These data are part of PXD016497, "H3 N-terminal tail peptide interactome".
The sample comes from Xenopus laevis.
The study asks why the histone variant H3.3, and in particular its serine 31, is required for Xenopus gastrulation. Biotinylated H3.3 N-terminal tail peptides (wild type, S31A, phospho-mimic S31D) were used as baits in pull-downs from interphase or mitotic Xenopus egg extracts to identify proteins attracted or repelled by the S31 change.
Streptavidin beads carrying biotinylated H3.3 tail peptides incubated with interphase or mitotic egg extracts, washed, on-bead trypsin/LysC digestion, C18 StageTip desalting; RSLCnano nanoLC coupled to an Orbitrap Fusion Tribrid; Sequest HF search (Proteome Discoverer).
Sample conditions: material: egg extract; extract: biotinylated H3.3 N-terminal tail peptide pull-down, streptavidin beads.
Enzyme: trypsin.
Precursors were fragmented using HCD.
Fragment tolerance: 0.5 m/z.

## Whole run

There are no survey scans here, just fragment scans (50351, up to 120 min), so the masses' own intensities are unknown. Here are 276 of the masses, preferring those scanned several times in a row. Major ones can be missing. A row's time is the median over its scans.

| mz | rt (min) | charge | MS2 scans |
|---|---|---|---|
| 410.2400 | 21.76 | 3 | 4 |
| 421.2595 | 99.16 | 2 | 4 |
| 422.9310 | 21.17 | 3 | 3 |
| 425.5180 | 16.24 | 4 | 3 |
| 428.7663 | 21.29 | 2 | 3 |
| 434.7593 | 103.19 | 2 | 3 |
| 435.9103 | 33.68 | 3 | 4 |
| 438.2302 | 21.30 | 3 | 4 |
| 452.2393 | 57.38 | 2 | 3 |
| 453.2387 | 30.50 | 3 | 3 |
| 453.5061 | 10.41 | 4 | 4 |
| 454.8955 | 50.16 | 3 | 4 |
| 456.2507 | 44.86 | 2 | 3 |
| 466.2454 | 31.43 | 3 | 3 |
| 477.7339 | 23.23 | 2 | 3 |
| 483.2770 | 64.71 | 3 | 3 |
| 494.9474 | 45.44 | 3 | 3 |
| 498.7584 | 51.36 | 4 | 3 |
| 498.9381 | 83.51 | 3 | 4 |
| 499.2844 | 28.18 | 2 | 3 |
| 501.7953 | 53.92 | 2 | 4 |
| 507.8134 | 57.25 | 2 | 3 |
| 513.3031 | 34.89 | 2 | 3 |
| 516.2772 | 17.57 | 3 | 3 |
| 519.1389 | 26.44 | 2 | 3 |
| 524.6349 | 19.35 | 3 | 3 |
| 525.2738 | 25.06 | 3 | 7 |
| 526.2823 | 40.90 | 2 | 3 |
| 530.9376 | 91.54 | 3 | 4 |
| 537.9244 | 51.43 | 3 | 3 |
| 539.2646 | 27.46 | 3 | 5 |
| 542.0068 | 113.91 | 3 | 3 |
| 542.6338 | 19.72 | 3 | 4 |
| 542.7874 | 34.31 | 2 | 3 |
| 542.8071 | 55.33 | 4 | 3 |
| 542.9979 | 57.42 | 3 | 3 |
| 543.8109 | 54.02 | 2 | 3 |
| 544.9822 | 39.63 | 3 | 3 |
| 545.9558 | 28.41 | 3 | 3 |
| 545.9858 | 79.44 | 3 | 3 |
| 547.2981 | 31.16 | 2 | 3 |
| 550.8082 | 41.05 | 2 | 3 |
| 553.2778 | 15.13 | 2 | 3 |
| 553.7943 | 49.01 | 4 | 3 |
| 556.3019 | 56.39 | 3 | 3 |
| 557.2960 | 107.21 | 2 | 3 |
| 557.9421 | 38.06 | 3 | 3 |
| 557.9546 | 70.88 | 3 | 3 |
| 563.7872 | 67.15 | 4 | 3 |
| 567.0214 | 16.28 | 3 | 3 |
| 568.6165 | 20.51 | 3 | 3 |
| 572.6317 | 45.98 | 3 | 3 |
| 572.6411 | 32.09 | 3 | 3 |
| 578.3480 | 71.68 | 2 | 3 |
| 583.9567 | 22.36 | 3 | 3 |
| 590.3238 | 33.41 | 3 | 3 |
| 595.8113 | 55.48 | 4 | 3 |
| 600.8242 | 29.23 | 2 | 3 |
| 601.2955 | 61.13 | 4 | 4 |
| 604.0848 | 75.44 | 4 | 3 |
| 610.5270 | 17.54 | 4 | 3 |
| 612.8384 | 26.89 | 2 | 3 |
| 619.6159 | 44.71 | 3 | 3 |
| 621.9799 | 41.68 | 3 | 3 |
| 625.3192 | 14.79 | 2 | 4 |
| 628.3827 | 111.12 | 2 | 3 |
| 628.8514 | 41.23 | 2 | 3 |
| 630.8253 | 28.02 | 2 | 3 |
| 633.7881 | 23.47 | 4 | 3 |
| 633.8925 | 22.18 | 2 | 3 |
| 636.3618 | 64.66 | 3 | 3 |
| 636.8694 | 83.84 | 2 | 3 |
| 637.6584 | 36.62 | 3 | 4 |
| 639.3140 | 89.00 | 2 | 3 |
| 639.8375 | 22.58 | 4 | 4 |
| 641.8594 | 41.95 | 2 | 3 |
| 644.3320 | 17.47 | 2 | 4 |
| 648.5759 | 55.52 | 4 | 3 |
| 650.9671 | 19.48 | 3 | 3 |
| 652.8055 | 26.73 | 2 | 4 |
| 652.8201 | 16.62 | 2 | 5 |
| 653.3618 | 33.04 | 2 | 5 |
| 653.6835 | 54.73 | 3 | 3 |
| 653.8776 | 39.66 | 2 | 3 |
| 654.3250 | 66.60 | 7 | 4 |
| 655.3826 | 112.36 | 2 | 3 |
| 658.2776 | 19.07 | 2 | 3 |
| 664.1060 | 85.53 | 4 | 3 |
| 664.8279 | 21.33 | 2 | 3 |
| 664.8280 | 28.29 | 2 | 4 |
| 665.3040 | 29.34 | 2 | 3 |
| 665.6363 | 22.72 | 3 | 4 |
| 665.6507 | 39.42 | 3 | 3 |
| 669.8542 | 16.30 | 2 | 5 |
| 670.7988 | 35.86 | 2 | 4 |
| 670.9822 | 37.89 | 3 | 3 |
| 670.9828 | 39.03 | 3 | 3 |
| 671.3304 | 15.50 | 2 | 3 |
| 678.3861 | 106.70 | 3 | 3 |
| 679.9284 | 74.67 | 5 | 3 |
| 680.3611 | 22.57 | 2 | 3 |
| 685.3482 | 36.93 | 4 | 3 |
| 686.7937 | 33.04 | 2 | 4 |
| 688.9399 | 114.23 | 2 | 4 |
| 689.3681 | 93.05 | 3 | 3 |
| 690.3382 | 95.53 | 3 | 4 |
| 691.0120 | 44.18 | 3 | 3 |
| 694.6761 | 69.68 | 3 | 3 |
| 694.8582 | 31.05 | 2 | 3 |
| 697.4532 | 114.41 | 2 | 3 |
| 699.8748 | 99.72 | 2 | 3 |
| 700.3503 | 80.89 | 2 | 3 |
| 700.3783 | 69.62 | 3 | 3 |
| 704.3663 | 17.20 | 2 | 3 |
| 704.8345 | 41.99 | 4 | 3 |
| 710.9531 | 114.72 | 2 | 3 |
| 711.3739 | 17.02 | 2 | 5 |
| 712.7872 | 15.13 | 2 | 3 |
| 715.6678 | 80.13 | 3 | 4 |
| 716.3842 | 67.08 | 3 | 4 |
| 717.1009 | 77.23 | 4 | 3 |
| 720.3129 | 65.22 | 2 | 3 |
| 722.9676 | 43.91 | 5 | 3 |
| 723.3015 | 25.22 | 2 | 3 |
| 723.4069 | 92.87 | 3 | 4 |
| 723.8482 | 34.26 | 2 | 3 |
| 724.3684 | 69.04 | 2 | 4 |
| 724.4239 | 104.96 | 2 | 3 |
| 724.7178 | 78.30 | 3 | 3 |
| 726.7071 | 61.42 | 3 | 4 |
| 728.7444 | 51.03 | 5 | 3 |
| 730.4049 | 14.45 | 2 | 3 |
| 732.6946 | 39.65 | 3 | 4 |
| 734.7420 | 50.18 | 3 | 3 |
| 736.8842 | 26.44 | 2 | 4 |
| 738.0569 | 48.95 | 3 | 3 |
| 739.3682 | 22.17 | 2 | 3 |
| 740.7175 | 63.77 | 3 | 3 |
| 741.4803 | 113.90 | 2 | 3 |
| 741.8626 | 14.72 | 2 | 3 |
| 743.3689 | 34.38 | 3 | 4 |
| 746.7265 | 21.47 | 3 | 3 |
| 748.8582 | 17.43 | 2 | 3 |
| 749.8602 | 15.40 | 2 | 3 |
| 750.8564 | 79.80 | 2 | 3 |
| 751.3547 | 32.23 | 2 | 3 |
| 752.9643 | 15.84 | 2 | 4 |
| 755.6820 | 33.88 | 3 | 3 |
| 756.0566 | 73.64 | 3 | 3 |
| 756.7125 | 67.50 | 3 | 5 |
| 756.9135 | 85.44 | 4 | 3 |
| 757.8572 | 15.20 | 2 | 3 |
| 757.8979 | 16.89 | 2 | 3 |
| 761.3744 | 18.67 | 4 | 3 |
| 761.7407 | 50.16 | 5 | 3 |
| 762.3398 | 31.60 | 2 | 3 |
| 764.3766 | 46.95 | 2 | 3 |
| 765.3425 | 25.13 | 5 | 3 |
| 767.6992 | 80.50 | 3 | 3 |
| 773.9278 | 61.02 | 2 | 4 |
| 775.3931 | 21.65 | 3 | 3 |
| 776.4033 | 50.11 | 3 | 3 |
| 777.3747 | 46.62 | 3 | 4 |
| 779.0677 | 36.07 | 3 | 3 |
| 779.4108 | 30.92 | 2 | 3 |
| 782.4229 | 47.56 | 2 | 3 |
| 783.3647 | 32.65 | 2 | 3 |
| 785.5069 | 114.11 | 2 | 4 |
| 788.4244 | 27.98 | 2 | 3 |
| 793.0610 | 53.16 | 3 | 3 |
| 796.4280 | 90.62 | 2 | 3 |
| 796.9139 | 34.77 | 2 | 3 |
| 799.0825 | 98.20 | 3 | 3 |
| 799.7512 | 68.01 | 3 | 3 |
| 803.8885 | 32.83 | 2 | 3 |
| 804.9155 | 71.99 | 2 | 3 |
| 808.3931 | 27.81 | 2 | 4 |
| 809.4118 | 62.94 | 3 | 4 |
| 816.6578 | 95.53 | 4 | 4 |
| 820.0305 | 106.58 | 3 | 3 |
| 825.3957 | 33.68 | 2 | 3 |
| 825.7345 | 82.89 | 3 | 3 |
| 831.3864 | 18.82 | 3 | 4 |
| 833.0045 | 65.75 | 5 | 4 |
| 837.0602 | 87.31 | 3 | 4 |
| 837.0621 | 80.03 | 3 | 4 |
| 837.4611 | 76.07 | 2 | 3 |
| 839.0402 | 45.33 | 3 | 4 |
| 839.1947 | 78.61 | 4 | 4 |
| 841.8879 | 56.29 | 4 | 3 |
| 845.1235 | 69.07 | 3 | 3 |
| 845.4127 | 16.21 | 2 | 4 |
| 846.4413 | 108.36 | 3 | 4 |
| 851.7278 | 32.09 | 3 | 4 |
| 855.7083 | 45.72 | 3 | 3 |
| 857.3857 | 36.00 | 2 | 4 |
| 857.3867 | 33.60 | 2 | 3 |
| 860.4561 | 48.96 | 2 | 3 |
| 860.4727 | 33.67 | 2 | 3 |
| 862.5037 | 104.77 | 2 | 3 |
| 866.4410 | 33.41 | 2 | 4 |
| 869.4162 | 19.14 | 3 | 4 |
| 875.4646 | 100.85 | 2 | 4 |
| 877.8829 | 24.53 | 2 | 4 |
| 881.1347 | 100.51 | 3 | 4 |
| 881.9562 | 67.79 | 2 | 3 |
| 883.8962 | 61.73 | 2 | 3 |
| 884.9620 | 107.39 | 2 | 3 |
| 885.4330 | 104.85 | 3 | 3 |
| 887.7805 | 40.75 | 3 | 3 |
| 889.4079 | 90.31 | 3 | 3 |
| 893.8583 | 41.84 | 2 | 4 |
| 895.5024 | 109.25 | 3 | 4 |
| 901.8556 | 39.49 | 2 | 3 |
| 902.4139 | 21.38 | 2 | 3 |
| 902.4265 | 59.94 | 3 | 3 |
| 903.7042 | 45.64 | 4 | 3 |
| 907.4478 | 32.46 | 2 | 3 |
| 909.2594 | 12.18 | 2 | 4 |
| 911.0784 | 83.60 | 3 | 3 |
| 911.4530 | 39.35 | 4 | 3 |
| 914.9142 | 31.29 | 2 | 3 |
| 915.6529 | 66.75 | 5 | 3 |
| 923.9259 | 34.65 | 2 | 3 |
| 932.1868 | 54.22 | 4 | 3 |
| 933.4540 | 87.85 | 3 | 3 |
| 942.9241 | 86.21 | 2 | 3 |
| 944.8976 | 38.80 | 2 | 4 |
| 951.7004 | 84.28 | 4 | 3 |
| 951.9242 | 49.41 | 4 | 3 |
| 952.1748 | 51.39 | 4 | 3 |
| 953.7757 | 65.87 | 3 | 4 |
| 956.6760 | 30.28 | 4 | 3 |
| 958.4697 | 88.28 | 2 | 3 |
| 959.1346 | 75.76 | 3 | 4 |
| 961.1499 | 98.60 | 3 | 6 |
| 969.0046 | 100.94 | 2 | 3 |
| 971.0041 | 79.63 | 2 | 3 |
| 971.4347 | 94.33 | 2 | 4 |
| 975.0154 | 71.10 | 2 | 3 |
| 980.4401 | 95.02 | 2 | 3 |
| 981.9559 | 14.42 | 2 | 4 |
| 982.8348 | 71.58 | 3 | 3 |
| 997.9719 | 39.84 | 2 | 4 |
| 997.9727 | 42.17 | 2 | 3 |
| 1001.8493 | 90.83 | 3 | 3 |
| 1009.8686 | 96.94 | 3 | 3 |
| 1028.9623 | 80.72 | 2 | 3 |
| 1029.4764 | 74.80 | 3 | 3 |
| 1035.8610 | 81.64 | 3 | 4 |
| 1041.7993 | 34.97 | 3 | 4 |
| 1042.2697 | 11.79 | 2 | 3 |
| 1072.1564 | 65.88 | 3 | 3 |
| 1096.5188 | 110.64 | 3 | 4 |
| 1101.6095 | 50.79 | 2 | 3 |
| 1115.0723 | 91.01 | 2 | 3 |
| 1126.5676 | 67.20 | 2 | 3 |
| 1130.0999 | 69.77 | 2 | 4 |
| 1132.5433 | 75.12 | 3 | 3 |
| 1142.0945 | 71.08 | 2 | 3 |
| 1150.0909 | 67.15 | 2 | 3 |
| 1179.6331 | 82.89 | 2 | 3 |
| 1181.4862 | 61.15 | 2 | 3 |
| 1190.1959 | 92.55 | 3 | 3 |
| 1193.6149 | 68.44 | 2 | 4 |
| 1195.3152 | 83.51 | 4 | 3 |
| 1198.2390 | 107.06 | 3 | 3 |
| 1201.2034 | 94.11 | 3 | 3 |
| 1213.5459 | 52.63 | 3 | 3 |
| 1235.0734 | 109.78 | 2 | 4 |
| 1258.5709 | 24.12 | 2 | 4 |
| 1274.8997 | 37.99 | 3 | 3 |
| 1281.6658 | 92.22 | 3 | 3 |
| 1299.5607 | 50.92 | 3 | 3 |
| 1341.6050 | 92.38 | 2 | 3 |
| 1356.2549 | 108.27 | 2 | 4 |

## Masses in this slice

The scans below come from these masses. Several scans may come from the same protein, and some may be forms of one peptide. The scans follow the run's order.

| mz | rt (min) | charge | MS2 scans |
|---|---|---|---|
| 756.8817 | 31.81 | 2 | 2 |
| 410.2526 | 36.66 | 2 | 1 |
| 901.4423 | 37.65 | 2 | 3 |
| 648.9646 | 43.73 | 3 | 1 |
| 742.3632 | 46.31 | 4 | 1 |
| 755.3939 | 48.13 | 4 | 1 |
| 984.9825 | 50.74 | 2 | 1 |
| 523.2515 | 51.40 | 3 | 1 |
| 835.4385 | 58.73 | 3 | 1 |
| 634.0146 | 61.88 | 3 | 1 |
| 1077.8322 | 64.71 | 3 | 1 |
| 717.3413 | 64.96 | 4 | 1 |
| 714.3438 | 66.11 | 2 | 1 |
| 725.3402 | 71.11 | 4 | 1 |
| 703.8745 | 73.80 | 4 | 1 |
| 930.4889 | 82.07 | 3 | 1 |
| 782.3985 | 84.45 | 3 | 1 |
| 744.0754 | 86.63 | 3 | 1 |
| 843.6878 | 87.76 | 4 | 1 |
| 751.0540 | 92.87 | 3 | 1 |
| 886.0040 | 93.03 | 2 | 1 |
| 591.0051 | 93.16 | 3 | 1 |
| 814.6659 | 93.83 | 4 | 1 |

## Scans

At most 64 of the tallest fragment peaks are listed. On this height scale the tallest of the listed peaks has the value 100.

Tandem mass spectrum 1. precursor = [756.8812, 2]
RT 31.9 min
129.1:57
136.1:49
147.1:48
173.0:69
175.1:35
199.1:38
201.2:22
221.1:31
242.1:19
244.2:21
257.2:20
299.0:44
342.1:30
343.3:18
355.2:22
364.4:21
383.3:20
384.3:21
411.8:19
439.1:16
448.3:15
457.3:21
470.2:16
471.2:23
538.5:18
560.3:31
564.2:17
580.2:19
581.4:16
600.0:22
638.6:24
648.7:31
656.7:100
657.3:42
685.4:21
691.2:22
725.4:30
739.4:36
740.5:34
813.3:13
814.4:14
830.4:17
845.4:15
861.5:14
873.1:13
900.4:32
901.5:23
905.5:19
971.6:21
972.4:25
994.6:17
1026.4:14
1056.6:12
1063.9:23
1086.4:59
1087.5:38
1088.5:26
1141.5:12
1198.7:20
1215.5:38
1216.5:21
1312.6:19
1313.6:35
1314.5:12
Top candidate: SLPEDASVQENPVK
Confidence: 99%
From: Protein FAM33A (ska2.S, A0A1L8H849)
Peak labels:
y1-H2O: 129.1
y1: 147.1
a2: 173.0
b2: 201.2
y4-H2O: 439.1
y4: 457.3
y12 2+: 656.7
y7: 813.3
y8: 900.4
y8 isotope: 901.5
y9: 971.6
b10: 1056.6
y10: 1086.4
y10 isotope: 1087.5
y11: 1215.5
y11 isotope: 1216.5
y12: 1312.6

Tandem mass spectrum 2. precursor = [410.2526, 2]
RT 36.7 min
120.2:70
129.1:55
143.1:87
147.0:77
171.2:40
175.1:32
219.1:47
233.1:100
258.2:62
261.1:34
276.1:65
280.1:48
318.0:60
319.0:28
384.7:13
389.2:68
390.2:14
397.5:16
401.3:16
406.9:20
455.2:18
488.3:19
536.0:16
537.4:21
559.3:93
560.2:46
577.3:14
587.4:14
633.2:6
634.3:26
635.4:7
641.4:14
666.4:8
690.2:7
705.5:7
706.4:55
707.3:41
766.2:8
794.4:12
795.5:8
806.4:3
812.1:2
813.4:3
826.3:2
Top candidate: IFAVIEK
Confidence: 99%
From: LOC733265 protein (LOC733265, A1L3E1)
Peak labels:
immonium F: 120.2
y1-H2O: 129.1
y1: 147.0
a2: 233.1
b2: 261.1
y2: 276.1
y5 2+: 280.1
y3: 389.2
y3 isotope: 390.2
parent-H2O 2+: 401.3
y4: 488.3
y5: 559.3
y5 isotope: 560.2
y6: 706.4

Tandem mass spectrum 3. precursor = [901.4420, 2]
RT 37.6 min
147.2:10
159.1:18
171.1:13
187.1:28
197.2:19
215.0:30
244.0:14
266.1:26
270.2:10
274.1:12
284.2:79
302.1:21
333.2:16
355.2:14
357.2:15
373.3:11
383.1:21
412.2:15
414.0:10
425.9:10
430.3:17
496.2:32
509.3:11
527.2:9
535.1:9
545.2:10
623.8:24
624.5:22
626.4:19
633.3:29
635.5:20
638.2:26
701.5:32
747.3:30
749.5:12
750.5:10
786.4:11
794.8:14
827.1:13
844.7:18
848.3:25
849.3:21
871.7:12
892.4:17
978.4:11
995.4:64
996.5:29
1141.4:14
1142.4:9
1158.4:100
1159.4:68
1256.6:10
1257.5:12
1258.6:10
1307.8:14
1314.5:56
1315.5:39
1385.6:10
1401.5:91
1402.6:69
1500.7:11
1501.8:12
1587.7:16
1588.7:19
Top candidate: ITSVSGVYFTNHYGEK
Confidence: 99%
From: TRPM8 channel-associated factor homolog (LOC108711268, A0A1L8GZZ1)
Peak labels:
y1: 147.2
a2: 187.1
b2-H2O: 197.2
b2: 215.0
a3: 274.1
b3-H2O: 284.2
b3: 302.1
y3: 333.2
a4: 373.3
b4-H2O: 383.1
y4: 496.2
b6-H2O: 527.2
b6: 545.2
b7-H2O: 626.4
y5: 633.3
y12 2+: 701.5
y6: 747.3
y14 2+: 794.8
y7: 848.3
parent-H2O 2+: 892.4
y8-NH3: 978.4
y8: 995.4
y8 isotope: 996.5
y9-NH3: 1141.4
y9-NH3 isotope: 1142.4
y9: 1158.4
y9 isotope: 1159.4
y10: 1257.5
y10 isotope: 1258.6
y11: 1314.5
y11 isotope: 1315.5
y12: 1401.5
y12 isotope: 1402.6
y13: 1500.7
y13 isotope: 1501.8
y14: 1587.7
y14 isotope: 1588.7

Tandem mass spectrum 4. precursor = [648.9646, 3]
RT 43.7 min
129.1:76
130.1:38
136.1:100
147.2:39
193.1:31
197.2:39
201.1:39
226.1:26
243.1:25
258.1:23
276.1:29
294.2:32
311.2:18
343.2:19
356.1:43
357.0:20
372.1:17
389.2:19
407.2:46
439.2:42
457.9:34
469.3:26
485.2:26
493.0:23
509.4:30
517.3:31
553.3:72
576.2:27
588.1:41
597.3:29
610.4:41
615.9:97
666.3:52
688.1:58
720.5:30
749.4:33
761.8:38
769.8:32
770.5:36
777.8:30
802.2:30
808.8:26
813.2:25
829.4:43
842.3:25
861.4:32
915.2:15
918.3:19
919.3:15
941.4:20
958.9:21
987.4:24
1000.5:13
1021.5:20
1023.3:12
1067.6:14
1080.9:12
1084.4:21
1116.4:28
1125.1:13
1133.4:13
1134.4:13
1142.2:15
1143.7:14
Top candidate: VAMSHFEANEYINYEK
Confidence: 99%
From: a variant or close relative of Aconitate hydratase, mitochondrial (aco2.L, Q9PUG0)
Peak labels:
y1-H2O: 129.1
immonium Y: 136.1
y1: 147.2
y2-H2O: 258.1
y2: 276.1
b4: 389.2
y3: 439.2
b9-H2O 2+: 485.2
y4: 553.3
y5: 666.3
b7: 802.2
y6: 829.4
b9: 987.4
b10: 1116.4
y9: 1143.7

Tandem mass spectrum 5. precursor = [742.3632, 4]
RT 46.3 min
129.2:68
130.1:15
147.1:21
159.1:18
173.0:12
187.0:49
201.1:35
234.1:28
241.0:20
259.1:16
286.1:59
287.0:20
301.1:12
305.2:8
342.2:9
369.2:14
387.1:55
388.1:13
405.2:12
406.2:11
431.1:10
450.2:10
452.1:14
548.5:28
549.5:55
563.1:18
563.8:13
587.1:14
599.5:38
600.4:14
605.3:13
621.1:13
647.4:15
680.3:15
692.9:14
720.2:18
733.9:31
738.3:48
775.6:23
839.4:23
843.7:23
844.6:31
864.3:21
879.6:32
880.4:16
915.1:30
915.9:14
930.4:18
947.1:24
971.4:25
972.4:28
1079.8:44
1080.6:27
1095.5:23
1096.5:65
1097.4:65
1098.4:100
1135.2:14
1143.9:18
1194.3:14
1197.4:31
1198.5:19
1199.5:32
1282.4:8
Top candidate: KFEEFQTDLAAHEERVNEVNQFASK
Confidence: 99%
From: Spectrin alpha chain, non-erythrocytic 1 isoform X5 (sptan1.L, A0A8J1LHS5)
Peak labels:
y1-H2O: 129.2
y1: 147.1
y2: 234.1
b2-NH3: 259.1
y3: 305.2
b3: 405.2
y4: 452.1
b10 2+: 605.3
y19 3+: 720.2
y13 2+: 775.6
b21 3+: 839.4
y14 2+: 843.7
y15 2+: 879.6
y16 2+: 915.1
y24 3+: 947.1
y17 2+: 971.4
y19 2+: 1079.8
y20 2+: 1143.9
b20 2+: 1194.3

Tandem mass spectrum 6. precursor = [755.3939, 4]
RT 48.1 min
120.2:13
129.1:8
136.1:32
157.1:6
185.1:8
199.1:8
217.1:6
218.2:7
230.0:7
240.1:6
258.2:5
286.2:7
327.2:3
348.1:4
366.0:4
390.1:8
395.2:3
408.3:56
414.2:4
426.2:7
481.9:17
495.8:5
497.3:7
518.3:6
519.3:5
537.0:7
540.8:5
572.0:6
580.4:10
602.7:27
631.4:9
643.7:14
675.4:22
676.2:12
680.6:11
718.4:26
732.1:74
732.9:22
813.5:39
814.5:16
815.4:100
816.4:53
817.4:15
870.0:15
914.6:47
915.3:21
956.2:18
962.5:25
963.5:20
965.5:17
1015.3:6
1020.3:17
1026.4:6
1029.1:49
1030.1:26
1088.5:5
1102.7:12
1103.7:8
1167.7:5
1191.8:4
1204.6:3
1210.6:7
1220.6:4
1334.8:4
Top candidate: ASVTTRKPQGPPEIYSDTQFPSLQATAK
Confidence: 99%
From: Protein CDV3 homolog (XELAEV_18031133mg, A0A974HFC7)
Peak labels:
immonium F: 120.2
y1-H2O: 129.1
immonium Y: 136.1
y2: 218.2
a3: 230.0
b3-H2O: 240.1
b3: 258.2
y4: 390.1
y8 2+: 408.3
y9 2+: 481.9
y5: 518.3
y6: 631.4
b18 3+: 643.7
b13 2+: 675.4
y7: 718.4
b14 2+: 732.1
b15 2+: 813.5
y8: 815.4
y8 isotope: 816.4
b17 2+: 914.6
y25-H2O 3+: 915.3
b18-H2O 2+: 956.2
y9: 962.5
b10: 1026.4
b19 2+: 1029.1
b20 2+: 1102.7
b12: 1220.6

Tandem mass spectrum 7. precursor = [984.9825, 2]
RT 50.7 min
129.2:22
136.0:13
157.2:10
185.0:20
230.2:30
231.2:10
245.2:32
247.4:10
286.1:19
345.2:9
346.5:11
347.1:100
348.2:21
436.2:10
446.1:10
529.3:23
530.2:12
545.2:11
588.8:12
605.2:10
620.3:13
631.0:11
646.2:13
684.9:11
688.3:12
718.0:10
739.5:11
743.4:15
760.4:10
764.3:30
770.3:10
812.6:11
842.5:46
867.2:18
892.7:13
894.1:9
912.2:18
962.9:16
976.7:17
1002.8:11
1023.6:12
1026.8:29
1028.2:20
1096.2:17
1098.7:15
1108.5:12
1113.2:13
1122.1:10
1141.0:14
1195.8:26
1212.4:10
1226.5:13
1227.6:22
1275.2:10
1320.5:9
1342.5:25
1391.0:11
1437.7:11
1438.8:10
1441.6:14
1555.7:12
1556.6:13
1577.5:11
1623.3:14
Top candidate: ALTKDVDSLDFSGSSVPCK
Confidence: 99%
From: TRPM8 channel-associated factor homolog (LOC108711268, A0A1L8GZZ1)
Peak labels:
a2: 157.2
b2: 185.0
b3: 286.1
y3: 347.1
y4: 446.1
b5: 529.3
y6: 620.3
b7: 743.4
y8: 764.3
y16 2+: 842.5
y12: 1226.5
y15: 1555.7
y15 isotope: 1556.6

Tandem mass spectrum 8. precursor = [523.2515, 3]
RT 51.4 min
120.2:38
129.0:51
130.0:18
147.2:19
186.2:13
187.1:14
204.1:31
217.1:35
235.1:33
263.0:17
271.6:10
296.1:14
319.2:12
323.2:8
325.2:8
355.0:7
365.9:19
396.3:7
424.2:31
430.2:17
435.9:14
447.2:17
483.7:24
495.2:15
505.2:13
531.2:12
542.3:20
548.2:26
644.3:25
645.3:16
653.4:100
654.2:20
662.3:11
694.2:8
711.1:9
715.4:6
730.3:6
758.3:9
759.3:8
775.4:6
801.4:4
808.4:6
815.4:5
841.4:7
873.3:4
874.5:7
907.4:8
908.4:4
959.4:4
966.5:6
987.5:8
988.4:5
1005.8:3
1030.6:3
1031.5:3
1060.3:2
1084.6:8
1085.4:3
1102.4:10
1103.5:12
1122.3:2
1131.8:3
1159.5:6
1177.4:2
Top candidate: FDPERDFLTGADGK
Confidence: 99%
From: Aconitate hydratase, mitochondrial (aco2.L, Q9PUG0)
Peak labels:
immonium F: 120.2
y1-H2O: 129.0
y1: 147.2
y2-H2O: 186.2
y2-NH3: 187.1
y2: 204.1
a2: 235.1
b2: 263.0
y3: 319.2
y12 3+: 435.9
y5: 447.2
y6-NH3 or y10-H2O 2+: 531.2
y6: 548.2
y12-H2O 2+ or y7-NH3: 644.3
y12 2+: 653.4
y13 2+: 711.1
y8: 808.4
b7: 907.4
b7 isotope: 908.4
b9-H2O: 1103.5

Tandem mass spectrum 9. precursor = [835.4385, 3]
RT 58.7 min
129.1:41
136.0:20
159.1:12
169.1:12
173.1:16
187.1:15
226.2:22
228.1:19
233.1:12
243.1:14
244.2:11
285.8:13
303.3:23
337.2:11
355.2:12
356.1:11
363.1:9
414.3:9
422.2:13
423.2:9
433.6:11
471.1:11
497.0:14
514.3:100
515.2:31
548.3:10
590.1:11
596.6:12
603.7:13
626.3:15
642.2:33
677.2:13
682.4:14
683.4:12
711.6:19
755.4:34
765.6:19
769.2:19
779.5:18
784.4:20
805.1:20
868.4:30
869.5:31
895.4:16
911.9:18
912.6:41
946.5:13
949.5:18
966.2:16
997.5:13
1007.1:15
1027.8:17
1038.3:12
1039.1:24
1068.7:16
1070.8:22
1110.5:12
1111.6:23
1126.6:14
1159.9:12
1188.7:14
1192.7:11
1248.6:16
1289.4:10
Top candidate: VSVQGPNPPVQYQNQLLQPNQR
Confidence: 99%
From: Interleukin-1 receptor-associated kinase 1 isoform X1 (irak1.L, A0A8J0U7L3)
Peak labels:
immonium Y: 136.0
a2: 159.1
b2-H2O: 169.1
b2: 187.1
y2: 303.3
b4: 414.3
b5: 471.1
y4: 514.3
y4 isotope: 515.2
y5: 642.2
b7: 682.4
y6: 755.4
y12 2+: 765.6
b8: 779.5
y7: 868.4
y15 2+: 911.9
y9: 1110.5
y20 2+: 1159.9
b12-H2O: 1248.6

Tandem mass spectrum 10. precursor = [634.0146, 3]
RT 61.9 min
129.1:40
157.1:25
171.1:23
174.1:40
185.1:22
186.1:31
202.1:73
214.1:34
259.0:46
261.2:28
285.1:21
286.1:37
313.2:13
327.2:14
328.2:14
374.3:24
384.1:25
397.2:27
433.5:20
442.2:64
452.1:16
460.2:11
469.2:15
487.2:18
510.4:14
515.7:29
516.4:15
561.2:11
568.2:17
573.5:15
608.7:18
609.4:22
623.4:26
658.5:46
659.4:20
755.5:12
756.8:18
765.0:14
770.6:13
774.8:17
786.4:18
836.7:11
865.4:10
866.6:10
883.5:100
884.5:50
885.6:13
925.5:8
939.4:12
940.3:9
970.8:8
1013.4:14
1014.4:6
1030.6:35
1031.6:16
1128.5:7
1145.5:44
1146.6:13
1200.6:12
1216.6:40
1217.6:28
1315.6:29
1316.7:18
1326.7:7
Top candidate: NSGLNVVADFPGNKILNK
Confidence: 99%
From: TRPM8 channel-associated factor homolog (LOC108711268, A0A1L8GZZ1)
Peak labels:
y1-H2O: 129.1
a2: 174.1
b2-NH3: 185.1
b2: 202.1
b3: 259.0
y2: 261.2
y3: 374.3
y8 2+: 442.2
b5-NH3 or y4-H2O: 469.2
y4: 487.2
y14 3+: 510.4
y9 2+: 515.7
b6-NH3: 568.2
y10 2+: 573.5
y11 2+: 608.7
y12 2+: 658.5
y14 2+: 765.0
y7: 786.4
y8-H2O: 865.4
y8-NH3: 866.6
y8: 883.5
y8 isotope: 884.5
y9: 1030.6
y9 isotope: 1031.6
y10-NH3: 1128.5
y10: 1145.5
y10 isotope: 1146.6
y11: 1216.6
y11 isotope: 1217.6
y12: 1315.6
y12 isotope: 1316.7

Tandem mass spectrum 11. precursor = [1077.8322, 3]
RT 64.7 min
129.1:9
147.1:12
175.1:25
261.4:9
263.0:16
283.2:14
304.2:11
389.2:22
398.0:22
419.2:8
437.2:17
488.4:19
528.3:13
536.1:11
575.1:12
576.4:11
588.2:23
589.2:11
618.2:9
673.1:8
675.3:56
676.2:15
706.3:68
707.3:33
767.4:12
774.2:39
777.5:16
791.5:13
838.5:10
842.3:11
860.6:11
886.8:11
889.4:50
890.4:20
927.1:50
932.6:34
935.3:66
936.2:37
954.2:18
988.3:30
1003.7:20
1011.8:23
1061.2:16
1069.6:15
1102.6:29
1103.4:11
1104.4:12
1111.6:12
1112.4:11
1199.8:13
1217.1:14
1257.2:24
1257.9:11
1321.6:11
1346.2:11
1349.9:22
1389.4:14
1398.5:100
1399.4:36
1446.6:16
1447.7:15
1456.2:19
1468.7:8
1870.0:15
Top candidate: SSFDPGQDTYQHPPIDGSSLNVDVSPTSQR
Confidence: 99%
From: a variant or close relative of Aconitate hydratase, mitochondrial (aco2.L, Q9PUG0)
Peak labels:
a2: 147.1
y1 or b2: 175.1
b3-H2O: 304.2
b4-H2O: 419.2
b4: 437.2
y5: 588.2
y5 isotope: 589.2
y6: 675.3
y6 isotope: 676.2
y7: 774.2
y17 2+: 886.8
y8: 889.4
y8 isotope: 890.4
y26 3+: 932.6
b9 or y18 2+: 935.3
y9: 988.3
y19 2+: 1003.7
y10: 1102.6
y10 isotope: 1103.4
y22 2+: 1199.8
y23 2+: 1257.2
y24 2+: 1321.6
y25 2+: 1349.9
y13 or y26-H2O 2+: 1389.4
y26 2+: 1398.5
y14: 1446.6
y14 isotope: 1447.7

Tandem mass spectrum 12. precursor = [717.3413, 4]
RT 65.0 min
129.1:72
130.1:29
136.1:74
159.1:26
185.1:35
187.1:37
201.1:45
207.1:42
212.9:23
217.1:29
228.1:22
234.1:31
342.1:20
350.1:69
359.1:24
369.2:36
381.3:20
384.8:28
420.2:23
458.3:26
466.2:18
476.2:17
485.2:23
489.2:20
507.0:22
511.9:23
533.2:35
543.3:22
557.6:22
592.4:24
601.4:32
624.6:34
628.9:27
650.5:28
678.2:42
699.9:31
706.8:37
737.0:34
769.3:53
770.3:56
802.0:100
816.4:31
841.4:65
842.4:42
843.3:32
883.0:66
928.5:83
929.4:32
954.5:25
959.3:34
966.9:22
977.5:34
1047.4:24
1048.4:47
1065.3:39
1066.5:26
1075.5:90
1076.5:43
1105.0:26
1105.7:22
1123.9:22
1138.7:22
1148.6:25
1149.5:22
Top candidate: unknown

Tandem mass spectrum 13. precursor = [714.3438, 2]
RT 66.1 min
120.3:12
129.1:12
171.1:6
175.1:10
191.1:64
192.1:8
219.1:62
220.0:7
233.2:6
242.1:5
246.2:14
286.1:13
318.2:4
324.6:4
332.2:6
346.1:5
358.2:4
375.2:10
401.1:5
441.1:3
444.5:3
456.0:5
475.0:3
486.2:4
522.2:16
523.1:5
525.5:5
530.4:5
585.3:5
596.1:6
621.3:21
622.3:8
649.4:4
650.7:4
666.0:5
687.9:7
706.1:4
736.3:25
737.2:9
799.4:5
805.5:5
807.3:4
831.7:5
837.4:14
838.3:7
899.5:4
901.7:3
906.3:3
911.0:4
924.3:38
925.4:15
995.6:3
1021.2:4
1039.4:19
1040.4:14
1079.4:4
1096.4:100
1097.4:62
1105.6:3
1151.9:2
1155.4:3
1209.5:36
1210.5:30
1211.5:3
Top candidate: AFLGDSTDVFEAR
Confidence: 99%
From: Nucleoporin p58/p45 (XELAEV_18016222mg, A0A974DLX0)
Peak labels:
y1: 175.1
a2: 191.1
b2: 219.1
y2: 246.2
b3: 332.2
y3-NH3: 358.2
y3: 375.2
b5-H2O: 486.2
y4: 522.2
y4 isotope: 523.1
y5: 621.3
y5 isotope: 622.3
y6: 736.3
y6 isotope: 737.2
b8: 807.3
y7: 837.4
y7 isotope: 838.3
y8: 924.3
y8 isotope: 925.4
y9: 1039.4
y9 isotope: 1040.4
y10-NH3: 1079.4
y10: 1096.4
y10 isotope: 1097.4
y11: 1209.5
y11 isotope: 1210.5

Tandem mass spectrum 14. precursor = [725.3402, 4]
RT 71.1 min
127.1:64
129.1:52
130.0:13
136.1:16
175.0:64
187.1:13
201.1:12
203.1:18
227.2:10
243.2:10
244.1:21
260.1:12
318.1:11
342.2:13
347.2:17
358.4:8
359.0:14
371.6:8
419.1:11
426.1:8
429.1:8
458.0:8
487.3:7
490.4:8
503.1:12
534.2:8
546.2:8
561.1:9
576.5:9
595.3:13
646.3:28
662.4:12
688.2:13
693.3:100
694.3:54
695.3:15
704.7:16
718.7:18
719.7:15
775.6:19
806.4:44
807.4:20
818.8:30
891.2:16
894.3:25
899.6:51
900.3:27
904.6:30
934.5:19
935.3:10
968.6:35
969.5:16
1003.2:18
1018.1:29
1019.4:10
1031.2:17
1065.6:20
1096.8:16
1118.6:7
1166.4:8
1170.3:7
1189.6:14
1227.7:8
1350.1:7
Top candidate: AMDQDFGVVKEEISDDNAKLPCFNGR
Confidence: 99%
From: Segment polarity protein dishevelled homolog DVL-2-like isoform X1 (LOC108703580, A0A8J1MU08)
Peak labels:
y1 or a2: 175.0
b2: 203.1
b3: 318.1
y6 2+: 347.2
b4-NH3: 429.1
b10 2+: 546.2
b5: 561.1
y17 3+: 646.3
y6: 693.3
y6 isotope: 694.3
y13 2+: 718.7
y14 2+ or b14 2+: 775.6
y7: 806.4
y7 isotope: 807.4
y24 3+: 899.6
y16 2+: 904.6
y8: 934.5
y8 isotope: 935.3
y17 2+: 968.6
y18 2+: 1018.1

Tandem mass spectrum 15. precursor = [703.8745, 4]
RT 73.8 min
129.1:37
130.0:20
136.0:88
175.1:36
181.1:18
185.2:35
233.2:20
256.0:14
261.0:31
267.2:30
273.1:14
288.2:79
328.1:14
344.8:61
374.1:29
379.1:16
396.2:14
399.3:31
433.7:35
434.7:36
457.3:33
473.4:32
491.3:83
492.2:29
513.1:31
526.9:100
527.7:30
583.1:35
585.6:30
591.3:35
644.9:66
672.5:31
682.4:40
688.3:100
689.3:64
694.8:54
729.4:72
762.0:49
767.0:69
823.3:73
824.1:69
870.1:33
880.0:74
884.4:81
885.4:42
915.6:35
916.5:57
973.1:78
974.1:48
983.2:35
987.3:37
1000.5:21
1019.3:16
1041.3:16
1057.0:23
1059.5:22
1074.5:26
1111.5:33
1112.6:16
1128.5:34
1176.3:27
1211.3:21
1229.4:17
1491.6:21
Top candidate: VIYHLDEEETPYLVKVPVPSTDIR
Confidence: 99%
From: Segment polarity protein dishevelled homolog DVL-2-like isoform X1 (LOC108703580, A0A8J1MU08)
Peak labels:
immonium Y: 136.0
y1: 175.1
a2: 185.2
y2: 288.2
y6 2+: 344.8
b4: 513.1
y5: 591.3
y6: 688.3
y8: 884.4
y8 isotope: 885.4
b15 2+: 915.6
y10 or b19 2+: 1111.5
b9: 1128.5
b10: 1229.4

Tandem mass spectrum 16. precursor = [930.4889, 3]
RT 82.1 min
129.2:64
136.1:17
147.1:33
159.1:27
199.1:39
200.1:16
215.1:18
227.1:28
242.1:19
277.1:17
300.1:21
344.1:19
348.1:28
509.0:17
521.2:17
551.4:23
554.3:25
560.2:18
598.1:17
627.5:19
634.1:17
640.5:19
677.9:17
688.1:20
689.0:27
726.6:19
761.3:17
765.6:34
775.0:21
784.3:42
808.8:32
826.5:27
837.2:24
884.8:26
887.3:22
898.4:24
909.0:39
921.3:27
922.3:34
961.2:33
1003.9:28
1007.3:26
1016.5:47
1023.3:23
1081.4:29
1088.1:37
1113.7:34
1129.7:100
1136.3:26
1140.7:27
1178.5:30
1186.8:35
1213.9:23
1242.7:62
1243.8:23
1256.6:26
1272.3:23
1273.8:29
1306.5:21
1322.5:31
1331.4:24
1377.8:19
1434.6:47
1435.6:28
Top candidate: IISFVREGGGLLIGAQAWHWSYSNK
Confidence: 99%
From: TRPM8 channel-associated factor homolog (LOC108711268, A0A1L8GZZ1)
Peak labels:
immonium Y: 136.1
y1: 147.1
immonium W: 159.1
a2: 199.1
b2: 227.1
y3: 348.1
b10 2+: 509.0
y8 2+ or y14 3+: 554.3
b5: 560.2
y5: 598.1
y6: 784.3
y15 2+: 887.3
y7: 921.3
b19 2+: 1003.9
b10: 1016.5
b20-H2O 2+ or b20-NH3 2+: 1088.1
b11: 1129.7
y9: 1178.5
b12: 1242.7
b12 isotope: 1243.8
b23-NH3 2+ or b23-H2O 2+: 1256.6
y10: 1306.5
b24 2+: 1322.5
y12: 1434.6
y12 isotope: 1435.6

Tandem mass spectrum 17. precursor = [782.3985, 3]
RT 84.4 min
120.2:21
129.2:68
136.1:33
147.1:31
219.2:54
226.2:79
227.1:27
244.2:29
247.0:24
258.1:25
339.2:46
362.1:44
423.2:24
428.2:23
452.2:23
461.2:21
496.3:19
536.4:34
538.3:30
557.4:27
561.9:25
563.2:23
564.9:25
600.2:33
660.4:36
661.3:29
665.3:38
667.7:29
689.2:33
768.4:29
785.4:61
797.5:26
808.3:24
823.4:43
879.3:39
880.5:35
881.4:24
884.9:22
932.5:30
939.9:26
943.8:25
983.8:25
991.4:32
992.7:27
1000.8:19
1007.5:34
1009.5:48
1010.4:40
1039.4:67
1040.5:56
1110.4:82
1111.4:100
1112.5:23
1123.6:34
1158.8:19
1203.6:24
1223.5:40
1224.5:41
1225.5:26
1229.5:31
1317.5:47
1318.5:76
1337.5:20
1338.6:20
Top candidate: ALKDENLPQLLCQDVENFQK
Confidence: 98%
From: Nucleoporin p58/p45 (XELAEV_18016222mg, A0A974DLX0)
Peak labels:
immonium F: 120.2
y1-H2O: 129.2
y1: 147.1
y2-NH3: 258.1
b4: 428.2
y4: 536.4
b5: 557.4
b10 2+: 561.9
y5: 665.3
y7: 879.3
y8: 1007.5
b9: 1009.5
y9: 1110.4
y10: 1223.5

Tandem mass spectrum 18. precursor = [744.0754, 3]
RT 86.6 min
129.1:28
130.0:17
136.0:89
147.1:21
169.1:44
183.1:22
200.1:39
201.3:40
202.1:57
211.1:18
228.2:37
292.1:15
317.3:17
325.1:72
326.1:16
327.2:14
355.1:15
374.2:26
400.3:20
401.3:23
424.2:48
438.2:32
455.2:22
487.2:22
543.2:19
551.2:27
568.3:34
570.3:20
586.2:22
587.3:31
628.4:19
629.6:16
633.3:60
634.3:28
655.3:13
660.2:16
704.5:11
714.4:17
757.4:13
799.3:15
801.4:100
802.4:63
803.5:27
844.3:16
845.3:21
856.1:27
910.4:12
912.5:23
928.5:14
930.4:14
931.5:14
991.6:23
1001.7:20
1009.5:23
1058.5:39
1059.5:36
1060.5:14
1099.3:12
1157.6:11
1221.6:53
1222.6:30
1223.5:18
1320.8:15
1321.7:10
Top candidate: SNLGTIPVQVYGAEPAPIYIK
Confidence: 99%
From: TRPM8 channel-associated factor homolog (LOC108711268, A0A1L8GZZ1)
Peak labels:
y1-H2O: 129.1
immonium Y: 136.0
y1: 147.1
b2: 202.1
y5 2+: 317.3
b4-NH3: 355.1
y7 2+: 401.3
b5-H2O: 455.2
b6-H2O: 568.3
b6: 586.2
b11 2+: 587.3
y5: 633.3
y5 isotope: 634.3
y6: 704.5
b16 2+: 799.3
y7: 801.4
y7 isotope: 802.4
b9: 910.4
y8-H2O: 912.5
y8 or y17 2+: 930.4
y9: 1001.7
b10: 1009.5
y10: 1058.5
y11: 1221.6
y11 isotope: 1222.6
y12: 1320.8
y12 isotope: 1321.7

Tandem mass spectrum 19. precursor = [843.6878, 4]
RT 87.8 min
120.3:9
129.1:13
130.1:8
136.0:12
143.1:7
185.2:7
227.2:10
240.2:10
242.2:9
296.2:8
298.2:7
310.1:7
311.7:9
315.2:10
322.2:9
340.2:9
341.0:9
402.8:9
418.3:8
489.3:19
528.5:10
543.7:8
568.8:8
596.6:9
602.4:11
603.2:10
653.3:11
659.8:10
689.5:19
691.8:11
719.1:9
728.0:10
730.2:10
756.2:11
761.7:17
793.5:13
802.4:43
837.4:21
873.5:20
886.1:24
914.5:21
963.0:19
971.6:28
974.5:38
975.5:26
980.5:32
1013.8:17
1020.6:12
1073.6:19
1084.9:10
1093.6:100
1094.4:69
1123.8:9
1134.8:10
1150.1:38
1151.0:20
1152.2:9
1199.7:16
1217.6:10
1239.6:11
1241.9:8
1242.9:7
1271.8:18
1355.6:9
Top candidate: NFTGRNDANPETHAFVTSPEIVTALSIAGTLK
Confidence: 99%
From: Aconitate hydratase, mitochondrial (aco2.L, Q9PUG0)
Peak labels:
y1-H2O: 129.1
y2-H2O: 242.2
y4: 418.3
y5: 489.3
y6: 602.4
b13 2+: 728.0
y8: 802.4
b15 2+: 837.4
y9: 873.5
b18-H2O 2+: 971.6
y10: 974.5
y10 isotope: 975.5
b18 2+: 980.5
y11: 1073.6
b20-NH3 2+ or b20-H2O 2+: 1084.9
b20 2+: 1093.6
b21 2+: 1150.1
b22 2+: 1199.7

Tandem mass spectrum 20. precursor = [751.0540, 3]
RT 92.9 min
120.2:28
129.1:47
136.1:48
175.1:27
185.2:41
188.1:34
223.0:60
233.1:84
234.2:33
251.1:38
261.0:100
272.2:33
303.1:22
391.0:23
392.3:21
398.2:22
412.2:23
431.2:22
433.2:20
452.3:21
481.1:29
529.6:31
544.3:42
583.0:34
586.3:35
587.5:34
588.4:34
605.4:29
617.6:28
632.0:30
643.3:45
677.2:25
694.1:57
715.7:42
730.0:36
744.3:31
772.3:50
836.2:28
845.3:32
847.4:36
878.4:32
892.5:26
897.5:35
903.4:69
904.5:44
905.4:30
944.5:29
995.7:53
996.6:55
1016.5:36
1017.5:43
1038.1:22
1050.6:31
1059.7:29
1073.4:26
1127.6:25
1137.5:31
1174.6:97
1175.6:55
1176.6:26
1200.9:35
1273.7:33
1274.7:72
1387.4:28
Top candidate: MESSQNSTIVSALMEVIQKR
Confidence: 99%
From: LOC733265 protein (LOC733265, A1L3E1)
Peak labels:
y1: 175.1
a2: 233.1
b2: 261.0
y2: 303.1
y10 3+: 392.3
y3: 431.2
b8 2+: 433.2
y7 2+: 452.3
y4: 544.3
b11 2+: 583.0
y5: 643.3
b6: 677.2
y12 2+: 694.1
y13 2+: 744.3
y6: 772.3
y15 2+ or b16-H2O 2+: 845.3
y7: 903.4
y7 isotope: 904.5
y8: 1016.5
y10: 1174.6
y10 isotope: 1175.6
y11: 1273.7

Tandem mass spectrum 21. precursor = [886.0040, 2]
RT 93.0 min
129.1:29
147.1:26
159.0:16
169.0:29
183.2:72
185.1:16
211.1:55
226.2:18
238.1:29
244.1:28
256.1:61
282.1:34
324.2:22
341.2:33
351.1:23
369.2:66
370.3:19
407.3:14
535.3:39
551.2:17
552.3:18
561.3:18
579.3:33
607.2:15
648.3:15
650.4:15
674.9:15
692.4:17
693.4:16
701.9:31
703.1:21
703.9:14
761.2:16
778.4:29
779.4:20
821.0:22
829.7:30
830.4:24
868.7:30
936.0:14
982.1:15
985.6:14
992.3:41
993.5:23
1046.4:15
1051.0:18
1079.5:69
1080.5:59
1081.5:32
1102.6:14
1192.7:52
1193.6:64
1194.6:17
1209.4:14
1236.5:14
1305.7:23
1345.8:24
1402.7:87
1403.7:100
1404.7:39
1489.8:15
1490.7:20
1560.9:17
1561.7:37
Top candidate: LPASPIISTIQDQFIK
Confidence: 99%
From: TRPM8 channel-associated factor homolog (LOC108711268, A0A1L8GZZ1)
Peak labels:
y1-H2O: 129.1
y1: 147.1
a2: 183.2
b2: 211.1
b3: 282.1
a4: 341.2
b4-H2O: 351.1
b4: 369.2
b4 isotope: 370.3
y3: 407.3
y4: 535.3
b6-H2O: 561.3
b6: 579.3
y5: 650.4
b7: 692.4
y12 2+: 701.9
y6: 778.4
y15 2+: 829.7
y9: 1079.5
y9 isotope: 1080.5
y10: 1192.7
b12: 1236.5
y11: 1305.7
y12: 1402.7
y13: 1489.8
y14: 1560.9

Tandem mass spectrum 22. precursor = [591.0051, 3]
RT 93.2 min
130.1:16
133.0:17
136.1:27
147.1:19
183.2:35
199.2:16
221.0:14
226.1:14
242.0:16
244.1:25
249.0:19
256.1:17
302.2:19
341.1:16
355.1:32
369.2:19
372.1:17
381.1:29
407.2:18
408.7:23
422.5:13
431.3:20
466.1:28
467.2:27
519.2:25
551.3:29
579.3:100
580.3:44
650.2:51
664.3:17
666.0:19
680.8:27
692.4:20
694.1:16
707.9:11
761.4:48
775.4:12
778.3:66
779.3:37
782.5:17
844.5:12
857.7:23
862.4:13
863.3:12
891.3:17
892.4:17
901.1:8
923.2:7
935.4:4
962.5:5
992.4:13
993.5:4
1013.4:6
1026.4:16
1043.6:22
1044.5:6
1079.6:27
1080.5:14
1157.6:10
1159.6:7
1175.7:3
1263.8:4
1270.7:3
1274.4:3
The same neutral mass as scan 21, in a different charge state and at about the same time. The peaks in common include that scan's b4, b6, b7, y1, y3, y5, y6 and y9.
Top candidate: LPASPIISTIQDQFIK
Confidence: 99%
From: TRPM8 channel-associated factor homolog (LOC108711268, A0A1L8GZZ1)
Peak labels:
y1: 147.1
a2: 183.2
a4: 341.1
b4: 369.2
y3: 407.2
b5: 466.1
a6: 551.3
b6: 579.3
b6 isotope: 580.3
y5: 650.2
a7: 664.3
b7: 692.4
b8-H2O or y6-NH3: 761.4
y6: 778.3
b9-H2O: 862.4
y7: 891.3
y8: 992.4
y9: 1079.6
y9 isotope: 1080.5
y10-NH3: 1175.7

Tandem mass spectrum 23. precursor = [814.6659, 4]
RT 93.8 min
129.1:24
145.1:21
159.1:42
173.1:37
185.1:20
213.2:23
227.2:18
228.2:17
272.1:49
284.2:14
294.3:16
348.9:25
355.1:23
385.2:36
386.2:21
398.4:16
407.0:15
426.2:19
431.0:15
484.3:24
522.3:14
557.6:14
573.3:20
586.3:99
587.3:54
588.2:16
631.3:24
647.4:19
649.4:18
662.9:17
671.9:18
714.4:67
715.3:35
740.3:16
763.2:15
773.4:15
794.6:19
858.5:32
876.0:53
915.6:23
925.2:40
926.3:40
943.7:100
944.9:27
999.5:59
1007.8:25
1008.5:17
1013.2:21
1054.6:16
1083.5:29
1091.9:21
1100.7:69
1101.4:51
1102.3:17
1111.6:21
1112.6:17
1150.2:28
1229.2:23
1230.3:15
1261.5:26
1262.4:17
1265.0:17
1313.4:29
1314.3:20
Top candidate: TAVLVFPASAVWQGLQVQVGCHSDDLGSKDK
Confidence: 99%
From: TRPM8 channel-associated factor homolog (LOC108711268, A0A1L8GZZ1)
Peak labels:
y1-H2O: 129.1
a2: 145.1
immonium W: 159.1
b2: 173.1
b3: 272.1
b4: 385.2
b5: 484.3
b6: 631.3
y6: 647.4
y19 3+ or y13-H2O 2+: 671.9
b14 2+: 714.4
y15 2+: 794.6
y16 2+: 858.5
y25 3+ or b17-H2O 2+: 876.0
y26 3+: 925.2
y18 2+: 943.7
y19 2+: 1007.8
y10-H2O: 1083.5
y20 2+: 1100.7
y10: 1101.4
y10 isotope: 1102.3
y21 2+: 1150.2
y23 2+: 1229.2
y12: 1261.5
y12 isotope: 1262.4
y24 2+: 1265.0
y25 2+: 1313.4

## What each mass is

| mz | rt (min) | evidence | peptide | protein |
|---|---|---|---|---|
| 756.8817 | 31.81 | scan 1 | SLPEDASVQENPVK | ska2.S |
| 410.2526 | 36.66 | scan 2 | IFAVIEK | LOC733265 protein (A1L3E1) |
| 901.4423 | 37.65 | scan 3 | ITSVSGVYFTNHYGEK | TRPM8 channel-associated factor homolog (A0A1L8GZZ1) |
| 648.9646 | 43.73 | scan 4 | VAMSHFEANEYINYEK | a variant or close relative of aco2.L |
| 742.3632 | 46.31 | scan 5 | KFEEFQTDLAAHEERVNEVNQFASK | sptan1.L |
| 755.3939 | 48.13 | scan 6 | ASVTTRKPQGPPEIYSDTQFPSLQATAK | Protein CDV3 homolog (A0A974HFC7) |
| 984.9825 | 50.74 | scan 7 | ALTKDVDSLDFSGSSVPCK | TRPM8 channel-associated factor homolog (A0A1L8GZZ1) |
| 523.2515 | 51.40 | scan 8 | FDPERDFLTGADGK | aco2.L |
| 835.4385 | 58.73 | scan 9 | VSVQGPNPPVQYQNQLLQPNQR | irak1.L |
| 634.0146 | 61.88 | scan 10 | NSGLNVVADFPGNKILNK | TRPM8 channel-associated factor homolog (A0A1L8GZZ1) |
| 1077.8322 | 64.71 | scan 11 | SSFDPGQDTYQHPPIDGSSLNVDVSPTSQR | a variant or close relative of aco2.L |
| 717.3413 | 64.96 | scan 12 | unlabelled | - |
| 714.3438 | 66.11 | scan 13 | AFLGDSTDVFEAR | Nucleoporin p58/p45 (A0A974DLX0) |
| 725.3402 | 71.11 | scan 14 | AMDQDFGVVKEEISDDNAKLPCFNGR | Segment polarity protein dishevelled homolog DVL-2-like isoform X1 (A0A8J1MU08) |
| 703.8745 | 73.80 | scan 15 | VIYHLDEEETPYLVKVPVPSTDIR | Segment polarity protein dishevelled homolog DVL-2-like isoform X1 (A0A8J1MU08) |
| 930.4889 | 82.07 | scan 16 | IISFVREGGGLLIGAQAWHWSYSNK | TRPM8 channel-associated factor homolog (A0A1L8GZZ1) |
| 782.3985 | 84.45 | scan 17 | ALKDENLPQLLCQDVENFQK | Nucleoporin p58/p45 (A0A974DLX0) |
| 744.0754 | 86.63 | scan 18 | SNLGTIPVQVYGAEPAPIYIK | TRPM8 channel-associated factor homolog (A0A1L8GZZ1) |
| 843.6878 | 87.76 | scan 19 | NFTGRNDANPETHAFVTSPEIVTALSIAGTLK | aco2.L |
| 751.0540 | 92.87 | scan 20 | MESSQNSTIVSALMEVIQKR | LOC733265 protein (A1L3E1) |
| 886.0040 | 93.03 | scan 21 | LPASPIISTIQDQFIK | TRPM8 channel-associated factor homolog (A0A1L8GZZ1) |
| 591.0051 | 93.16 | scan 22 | LPASPIISTIQDQFIK | TRPM8 channel-associated factor homolog (A0A1L8GZZ1) |
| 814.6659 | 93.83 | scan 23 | TAVLVFPASAVWQGLQVQVGCHSDDLGSKDK | TRPM8 channel-associated factor homolog (A0A1L8GZZ1) |

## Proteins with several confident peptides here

- Scans 2 and 20: 2 peptides of LOC733265 protein (LOC733265, A1L3E1). These scans cover residues 111-117 and 390-409 of its 427 residues.
- Scans 3, 7, 10, 16, 18, 21, 22 and 23: 7 peptides of TRPM8 channel-associated factor homolog (LOC108711268, A0A1L8GZZ1). These scans cover residues 9-27, 137-161, 173-188, 364-381, 448-463, 540-570 and 606-626 of its 904 residues.
- Scans 4, 8, 11 and 19: 4 peptides of Aconitate hydratase, mitochondrial (aco2.L, Q9PUG0) or of its close relatives.
- Scans 13 and 17: 2 peptides of Nucleoporin p58/p45 (XELAEV_18016222mg, A0A974DLX0). These scans cover residues 275-294 and 457-469 of its 632 residues.
- Scans 14 and 15: 2 peptides of Segment polarity protein dishevelled homolog DVL-2-like isoform X1 (LOC108703580, A0A8J1MU08). These scans cover residues 6-29 and 48-73 of its 730 residues.